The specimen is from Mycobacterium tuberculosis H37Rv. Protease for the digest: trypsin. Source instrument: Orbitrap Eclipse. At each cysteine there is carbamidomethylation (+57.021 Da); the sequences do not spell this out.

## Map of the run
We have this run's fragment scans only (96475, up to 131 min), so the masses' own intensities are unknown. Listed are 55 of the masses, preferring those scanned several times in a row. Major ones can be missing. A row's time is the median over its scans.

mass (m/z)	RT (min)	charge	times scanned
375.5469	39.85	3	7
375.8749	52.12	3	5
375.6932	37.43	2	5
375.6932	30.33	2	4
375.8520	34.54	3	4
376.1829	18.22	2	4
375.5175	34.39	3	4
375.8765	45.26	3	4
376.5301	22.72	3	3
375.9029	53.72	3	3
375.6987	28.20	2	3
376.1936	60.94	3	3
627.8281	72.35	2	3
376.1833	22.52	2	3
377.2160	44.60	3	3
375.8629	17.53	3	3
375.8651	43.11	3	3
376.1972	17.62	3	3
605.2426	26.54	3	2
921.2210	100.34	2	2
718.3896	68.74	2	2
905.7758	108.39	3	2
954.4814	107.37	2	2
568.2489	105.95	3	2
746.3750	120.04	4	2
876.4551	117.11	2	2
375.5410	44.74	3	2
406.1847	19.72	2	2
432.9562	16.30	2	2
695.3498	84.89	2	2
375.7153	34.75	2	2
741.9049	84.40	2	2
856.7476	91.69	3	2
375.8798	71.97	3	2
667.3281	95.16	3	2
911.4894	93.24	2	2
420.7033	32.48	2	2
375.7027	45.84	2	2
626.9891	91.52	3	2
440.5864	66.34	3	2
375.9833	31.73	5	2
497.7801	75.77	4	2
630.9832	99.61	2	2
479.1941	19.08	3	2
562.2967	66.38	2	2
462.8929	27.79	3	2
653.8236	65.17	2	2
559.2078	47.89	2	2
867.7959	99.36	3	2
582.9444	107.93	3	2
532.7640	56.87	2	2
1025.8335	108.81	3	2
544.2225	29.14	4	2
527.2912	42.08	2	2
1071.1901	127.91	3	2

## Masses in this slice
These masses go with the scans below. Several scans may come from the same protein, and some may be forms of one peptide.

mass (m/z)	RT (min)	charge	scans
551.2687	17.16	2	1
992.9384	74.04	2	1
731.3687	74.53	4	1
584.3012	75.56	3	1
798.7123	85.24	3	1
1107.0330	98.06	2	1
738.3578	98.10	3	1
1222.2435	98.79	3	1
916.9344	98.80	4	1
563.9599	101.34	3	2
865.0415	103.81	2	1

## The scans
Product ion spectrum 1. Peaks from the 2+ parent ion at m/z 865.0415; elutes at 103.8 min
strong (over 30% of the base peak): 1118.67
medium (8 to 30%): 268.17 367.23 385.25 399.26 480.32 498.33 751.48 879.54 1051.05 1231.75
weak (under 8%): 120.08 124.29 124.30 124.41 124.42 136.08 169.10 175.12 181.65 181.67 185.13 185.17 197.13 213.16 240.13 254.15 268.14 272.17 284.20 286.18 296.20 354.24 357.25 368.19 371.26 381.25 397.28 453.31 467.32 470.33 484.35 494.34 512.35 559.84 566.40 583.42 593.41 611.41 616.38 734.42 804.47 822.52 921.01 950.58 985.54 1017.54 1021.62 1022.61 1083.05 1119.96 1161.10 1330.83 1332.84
Rank 1: LTALVLPAAGAPAVVLPR
Match probability: 0.99
Peak identities:
- 175.12: y(1)
- 272.17: y(2)
- 751.48: y(7)
- 822.52: y(8)
- 879.54: y(9)
- 950.58: y(10)
- 1021.62: y(11)
- 1118.67: y(12)
- 559.84: y(12)++
- 1231.75: y(13)
- 616.38: y(13)++
- 1330.83: y(14)
- 286.18: b(3)
- 399.26: b(4)
- 498.33: b(5)
- 611.41: b(6)
- 197.13: b(2)-H2O
- 268.17: b(3)-H2O
- 381.25: b(4)-H2O
- 480.32: b(5)-H2O
- 593.41: b(6)-H2O
- 371.26: a(4)
- 470.33: a(5)
- 583.42: a(6)
- 169.10: internal-PA
- 185.13: internal-AL
- 185.17: internal-LV-CO
- 213.16: internal-LV
- 240.13: internal-PAA
- 284.20: internal-ALV
- 367.23: internal-PAVV
- 368.19: internal-PAAGA
- 385.25: internal-TALV

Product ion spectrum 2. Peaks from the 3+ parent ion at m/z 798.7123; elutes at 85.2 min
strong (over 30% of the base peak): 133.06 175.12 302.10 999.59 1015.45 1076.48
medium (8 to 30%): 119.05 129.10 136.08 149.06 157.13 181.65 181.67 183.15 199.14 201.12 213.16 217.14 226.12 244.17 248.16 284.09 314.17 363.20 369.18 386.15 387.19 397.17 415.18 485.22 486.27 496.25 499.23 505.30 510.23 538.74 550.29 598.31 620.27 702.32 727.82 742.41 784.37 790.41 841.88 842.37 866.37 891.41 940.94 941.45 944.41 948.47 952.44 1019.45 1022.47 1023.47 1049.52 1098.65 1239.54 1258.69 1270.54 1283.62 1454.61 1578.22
Rank 1: EGDIVVVDIGGTYGPGYHSDSTR
Match probability: 0.99
Peak identities:
- 175.12: y(1)
- 363.20: y(3)
- 702.32: y(6)
- 1019.45: y(9)
- 510.23: y(9)++
- 1076.48: y(10)
- 538.74: y(10)++
- 1239.54: y(11)
- 620.27: y(11)++
- 727.82: y(14)++
- 784.37: y(15)++
- 841.88: y(16)++
- 891.41: y(17)++
- 940.94: y(18)++
- 302.10: b(3)
- 415.18: b(4)
- 284.09: b(3)-H2O
- 397.17: b(4)-H2O
- 496.25: b(5)-H2O
- 387.19: a(4)
- 314.17: internal-VVD
- 136.08: immonium Y
Further peaks fit a co-eluting peptide: LPQCVPNAVLGTVTK (2+), giving y(2) 248.16, y(5) 505.30, y(10) 999.59, y(11) 1098.65, y(12) 1258.69

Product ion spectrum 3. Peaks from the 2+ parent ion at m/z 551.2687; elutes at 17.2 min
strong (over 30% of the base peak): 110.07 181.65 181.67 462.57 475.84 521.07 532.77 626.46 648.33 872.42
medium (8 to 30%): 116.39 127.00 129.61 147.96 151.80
Rank 1: TQSHSGSLER
Match probability: 0.60
Peak identities:
- 648.33: y(6)
- 872.42: y(8)
- 110.07: immonium H

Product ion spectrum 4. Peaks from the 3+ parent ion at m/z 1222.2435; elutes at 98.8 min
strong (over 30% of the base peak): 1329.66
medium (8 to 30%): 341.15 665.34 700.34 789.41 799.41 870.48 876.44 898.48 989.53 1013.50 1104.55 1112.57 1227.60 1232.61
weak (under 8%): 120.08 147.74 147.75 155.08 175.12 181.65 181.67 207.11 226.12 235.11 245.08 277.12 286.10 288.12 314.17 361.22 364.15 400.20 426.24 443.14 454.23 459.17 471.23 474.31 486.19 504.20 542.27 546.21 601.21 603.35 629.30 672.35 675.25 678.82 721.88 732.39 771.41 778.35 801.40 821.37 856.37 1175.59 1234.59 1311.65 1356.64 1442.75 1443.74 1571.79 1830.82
Rank 1: RNEAASAVVDVDESESAESFELPGADLSGEELSVR
Match probability: 0.99
Peak identities:
- 175.12: y(1)
- 361.22: y(3)
- 474.31: y(4)
- 603.35: y(5)
- 732.39: y(6)
- 789.41: y(7)
- 876.44: y(8)
- 989.53: y(9)
- 1104.55: y(10)
- 1175.59: y(11)
- 1232.61: y(12)
- 1329.66: y(13)
- 665.34: y(13)++
- 1442.75: y(14)
- 721.88: y(14)++
- 1571.79: y(15)
- 471.23: b(4)
- 542.27: b(5)
- 629.30: b(6)
- 700.34: b(7)
- 799.41: b(8)
- 400.20: b(8)++
- 898.48: b(9)
- 1013.50: b(10)
- 1112.57: b(11)
- 1227.60: b(12)
- 1356.64: b(13)
- 678.82: b(13)++
- 1311.65: y(13)-H2O
- 778.35: b(15)-NH3++
- 821.37: b(16)-H2O++
- 672.35: a(7)
- 771.41: a(8)
- 870.48: a(9)
- 155.08: internal-PG
- 207.11: internal-SF-CO
- 226.12: internal-PGA
- 235.11: internal-SF
- 245.08: internal-DE
- 277.12: internal-FE
- 288.12: internal-ESA
- 314.17: internal-VVD
- 341.15: internal-PGAD
- 364.15: internal-ESF
- 454.23: internal-PGADL
- 459.17: internal-DVDE
- 120.08: immonium F

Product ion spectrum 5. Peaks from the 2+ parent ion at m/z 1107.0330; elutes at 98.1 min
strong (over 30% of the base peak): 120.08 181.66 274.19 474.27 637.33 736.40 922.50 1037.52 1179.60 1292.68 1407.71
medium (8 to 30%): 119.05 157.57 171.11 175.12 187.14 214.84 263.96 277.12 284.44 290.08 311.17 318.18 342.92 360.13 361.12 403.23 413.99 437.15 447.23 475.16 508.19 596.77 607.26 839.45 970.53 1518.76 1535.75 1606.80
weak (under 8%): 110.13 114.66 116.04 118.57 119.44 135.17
Rank 1: VAFECAQDLAADSVVYAEVR
Match probability: 0.99
Peak identities:
- 175.12: y(1)
- 274.19: y(2)
- 403.23: y(3)
- 474.27: y(4)
- 637.33: y(5)
- 736.40: y(6)
- 922.50: y(8)
- 1037.52: y(9)
- 1179.60: y(11)
- 1292.68: y(12)
- 1407.71: y(13)
- 1535.75: y(14)
- 1606.80: y(15)
- 171.11: b(2)
- 318.18: b(3)
- 447.23: b(4)
- 607.26: b(5)
- 1518.76: y(14)-NH3
- 277.12: internal-FE
- 290.08: internal-EC
- 360.13: internal-CAQ
- 437.15: internal-FEC
- 475.16: internal-CAQD
- 508.19: internal-AFEC
- 120.08: immonium F

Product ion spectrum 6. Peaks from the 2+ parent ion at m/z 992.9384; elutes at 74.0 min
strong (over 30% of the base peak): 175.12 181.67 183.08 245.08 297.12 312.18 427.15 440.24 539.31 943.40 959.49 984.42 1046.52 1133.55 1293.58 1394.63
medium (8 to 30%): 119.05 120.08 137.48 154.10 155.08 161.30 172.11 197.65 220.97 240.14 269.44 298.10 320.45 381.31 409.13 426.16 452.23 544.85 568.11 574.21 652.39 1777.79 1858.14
Rank 1: QADEFTCSSCFLVQHR
Match probability: 0.99
Peak identities:
- 175.12: y(1)
- 312.18: y(2)
- 440.24: y(3)
- 539.31: y(4)
- 652.39: y(5)
- 959.49: y(7)
- 1046.52: y(8)
- 1133.55: y(9)
- 1293.58: y(10)
- 1394.63: y(11)
- 183.08: b(2)-NH3
- 297.12: b(3)-H2O
- 298.10: b(3)-NH3
- 426.16: b(4)-H2O
- 574.21: b(5)-NH3
- 172.11: a(2)
- 984.42: p-NH3++
- 245.08: internal-DE
- 120.08: immonium F

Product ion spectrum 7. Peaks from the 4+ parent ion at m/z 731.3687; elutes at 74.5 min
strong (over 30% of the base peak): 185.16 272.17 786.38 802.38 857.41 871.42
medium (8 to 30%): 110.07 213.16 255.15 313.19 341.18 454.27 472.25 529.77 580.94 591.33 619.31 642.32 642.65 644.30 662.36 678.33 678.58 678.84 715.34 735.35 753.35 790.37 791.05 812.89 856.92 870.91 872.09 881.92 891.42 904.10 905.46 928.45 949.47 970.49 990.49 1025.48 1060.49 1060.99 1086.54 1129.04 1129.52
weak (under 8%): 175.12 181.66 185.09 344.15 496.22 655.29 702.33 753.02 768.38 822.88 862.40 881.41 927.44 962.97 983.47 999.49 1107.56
Rank 1: LVPSGVLHAATDHPGYAEHIAAAGDAEPR
Match probability: 0.99
Peak identities:
- 175.12: y(1)
- 272.17: y(2)
- 472.25: y(4)
- 644.30: y(6)
- 715.34: y(7)
- 786.38: y(8)
- 857.41: y(9)
- 970.49: y(10)
- 1107.56: y(11)
- 812.89: y(16)++
- 881.41: y(17)++
- 1060.49: y(21)++
- 1129.04: y(22)++
- 753.02: y(22)+++
- 904.10: y(27)+++
- 678.33: y(27)++++
- 213.16: b(2)
- 454.27: b(5)
- 255.15: y(2)-NH3
- 768.38: y(8)-H2O
- 185.16: a(2)
- 185.09: internal-PS
- 341.18: internal-VPSG
- 591.33: internal-PSGVLH
- 655.29: internal-PGYAEH
- 110.07: immonium H
- 678.58: y(27)++++ iso1
- 678.84: y(27)++++ iso2
- 753.35: y(22)+++ iso1
- 1060.99: y(21)++ iso1

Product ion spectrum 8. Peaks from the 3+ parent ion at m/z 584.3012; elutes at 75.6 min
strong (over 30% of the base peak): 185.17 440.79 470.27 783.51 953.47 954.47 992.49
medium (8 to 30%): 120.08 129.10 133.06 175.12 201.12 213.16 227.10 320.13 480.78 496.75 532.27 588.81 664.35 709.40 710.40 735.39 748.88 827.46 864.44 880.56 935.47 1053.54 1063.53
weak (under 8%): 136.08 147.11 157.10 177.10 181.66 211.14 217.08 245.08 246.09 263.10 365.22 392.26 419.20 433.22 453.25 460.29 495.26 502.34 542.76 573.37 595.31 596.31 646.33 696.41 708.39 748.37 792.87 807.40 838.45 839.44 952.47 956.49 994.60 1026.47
Rank 1: GVVGFDIAGAEAGHPPTR
Match probability: 0.99
Peak identities:
- 175.12: y(1)
- 470.27: y(4)
- 664.35: y(6)
- 735.39: y(7)
- 864.44: y(8)
- 935.47: y(9)
- 992.49: y(10)
- 496.75: y(10)++
- 1063.53: y(11)
- 532.27: y(11)++
- 588.81: y(12)++
- 646.33: y(13)++
- 748.37: y(15)++
- 157.10: b(2)
- 453.25: y(4)-NH3
- 129.10: a(2)
- 320.13: internal-GFD
- 419.20: internal-VGFD
- 433.22: internal-HPPT
- 120.08: immonium F
- 748.88: y(15)++ iso1
Further peaks fit a co-eluting peptide: ATNPPLLLATR (2+), giving y(4) 460.29, y(5) 573.37, y(7) 783.51, y(8) 880.56, y(9) 994.60

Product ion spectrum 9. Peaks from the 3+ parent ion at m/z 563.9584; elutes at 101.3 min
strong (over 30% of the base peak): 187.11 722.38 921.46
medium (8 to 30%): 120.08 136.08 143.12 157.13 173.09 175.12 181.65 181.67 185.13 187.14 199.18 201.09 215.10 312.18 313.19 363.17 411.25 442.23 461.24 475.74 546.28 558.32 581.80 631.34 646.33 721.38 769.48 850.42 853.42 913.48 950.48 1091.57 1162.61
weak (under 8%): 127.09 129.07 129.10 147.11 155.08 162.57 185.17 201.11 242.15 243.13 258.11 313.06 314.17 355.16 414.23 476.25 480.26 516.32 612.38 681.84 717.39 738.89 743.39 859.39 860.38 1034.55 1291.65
Rank 1: DVLAEAGLAEYFVHR
Match probability: 0.99
Peak identities:
- 175.12: y(1)
- 312.18: y(2)
- 411.25: y(3)
- 558.32: y(4)
- 721.38: y(5)
- 850.42: y(6)
- 921.46: y(7)
- 461.24: y(7)++
- 1034.55: y(8)
- 1091.57: y(9)
- 546.28: y(9)++
- 1162.61: y(10)
- 581.80: y(10)++
- 1291.65: y(11)
- 646.33: y(11)++
- 681.84: y(12)++
- 215.10: b(2)
- 187.11: a(2)
- 129.07: internal-AG
- 157.13: internal-LA-CO
- 173.09: internal-AE-CO
- 185.13: internal-LA
- 201.09: internal-AE
- 242.15: internal-AGL
- 258.11: internal-EAG
- 313.19: internal-AGLA
- 314.17: internal-LAE
- 120.08: immonium F
- 136.08: immonium Y

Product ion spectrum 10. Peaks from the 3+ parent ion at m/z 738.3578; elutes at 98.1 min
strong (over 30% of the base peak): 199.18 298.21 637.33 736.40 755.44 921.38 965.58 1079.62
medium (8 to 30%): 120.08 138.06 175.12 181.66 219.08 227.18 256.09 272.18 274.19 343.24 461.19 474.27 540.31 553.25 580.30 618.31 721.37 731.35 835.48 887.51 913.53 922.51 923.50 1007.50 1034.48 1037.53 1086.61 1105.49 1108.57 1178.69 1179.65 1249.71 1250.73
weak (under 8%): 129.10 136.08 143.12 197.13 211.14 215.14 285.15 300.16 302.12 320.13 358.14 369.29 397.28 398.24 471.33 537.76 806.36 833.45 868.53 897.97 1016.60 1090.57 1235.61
The same neutral mass as scan 5, at another charge and at about the same time. Recurring here: scan 5's y(1), y(2), y(4), y(5), y(6), y(8) and y(9).
Rank 1: VAFECAQDLAADSVVYAEVR
Match probability: 0.99
Peak identities:
- 175.12: y(1)
- 274.19: y(2)
- 474.27: y(4)
- 637.33: y(5)
- 736.40: y(6)
- 835.48: y(7)
- 922.51: y(8)
- 1037.53: y(9)
- 1108.57: y(10)
- 806.36: b(7)
- 921.38: b(8)
- 1034.48: b(9)
- 1105.49: b(10)
- 1090.57: y(10)-H2O
- 143.12: a(2)
- 120.08: immonium F
- 136.08: immonium Y
Further peaks fit a co-eluting peptide: IIAVNPLPEAGLIR (2+), giving b(2) 227.18, b(3) 298.21, b(4) 397.28, y(7) 755.44, y(8) 868.53, y(9) 965.58, y(10) 1079.62, y(11) 1178.69

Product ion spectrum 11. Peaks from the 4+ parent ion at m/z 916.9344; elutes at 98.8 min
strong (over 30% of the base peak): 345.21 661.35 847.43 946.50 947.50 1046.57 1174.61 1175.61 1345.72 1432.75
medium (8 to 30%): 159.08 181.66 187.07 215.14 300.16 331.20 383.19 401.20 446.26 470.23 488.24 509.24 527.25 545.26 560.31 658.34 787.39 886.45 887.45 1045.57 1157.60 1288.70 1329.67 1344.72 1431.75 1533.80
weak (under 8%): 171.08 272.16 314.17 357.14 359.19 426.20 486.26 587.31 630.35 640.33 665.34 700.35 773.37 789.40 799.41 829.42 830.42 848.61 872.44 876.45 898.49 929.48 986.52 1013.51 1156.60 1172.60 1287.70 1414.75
Same neutral mass as scan 4, in a different charge state and at about the same time. The peaks in common include that scan's b(7), b(8), b(9), b(10), y(7), y(8), y(13) and y(13)++.
Rank 1: RNEAASAVVDVDESESAESFELPGADLSGEELSVR
Match probability: 0.60
Peak identities:
- 789.40: y(7)
- 876.45: y(8)
- 1175.61: y(11)
- 1329.67: y(13)
- 665.34: y(13)++
- 700.35: b(7)
- 799.41: b(8)
- 898.49: b(9)
- 1013.51: b(10)
- 486.26: y(9)-H2O++
- 1157.60: y(11)-H2O

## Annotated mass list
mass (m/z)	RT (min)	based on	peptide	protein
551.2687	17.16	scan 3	TQSHSGSLER (uncertain)	add, if the peptide is right
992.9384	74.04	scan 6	QADEFTCSSCFLVQHR	dUTPase (I6YA17)
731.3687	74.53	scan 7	LVPSGVLHAATDHPGYAEHIAAAGDAEPR	trmB
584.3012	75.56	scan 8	GVVGFDIAGAEAGHPPTR	add
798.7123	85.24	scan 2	EGDIVVVDIGGTYGPGYHSDSTR	pepE
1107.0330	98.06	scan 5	VAFECAQDLAADSVVYAEVR	add
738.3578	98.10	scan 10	VAFECAQDLAADSVVYAEVR	add
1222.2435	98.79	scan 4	RNEAASAVVDVDESESAESFELPGADLSGEELSVR	dUTPase (I6YA17)
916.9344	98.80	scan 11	RNEAASAVVDVDESESAESFELPGADLSGEELSVR (uncertain)	dUTPase (I6YA17), if the peptide is right
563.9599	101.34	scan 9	DVLAEAGLAEYFVHR	pepE
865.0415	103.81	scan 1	LTALVLPAAGAPAVVLPR	pepE

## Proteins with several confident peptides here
- Scans 1, 2 and 9: 3 peptides of Probable dipeptidase PepE (pepE, P9WHS7). These scans cover residues 52-69, 223-245 and 289-303 of its 375 residues.
- Scans 4 and 6: 2 peptides of dUTPase (Rv2699c, I6YA17). These scans cover residues 28-62 and 67-82 of its 100 residues. Scan 11 may belong here too.
- Scans 5, 8 and 10: 2 peptides of Adenosine deaminase (add, P63907). These scans cover residues 87-106 and 173-190 of its 365 residues. Scan 3 may belong here too.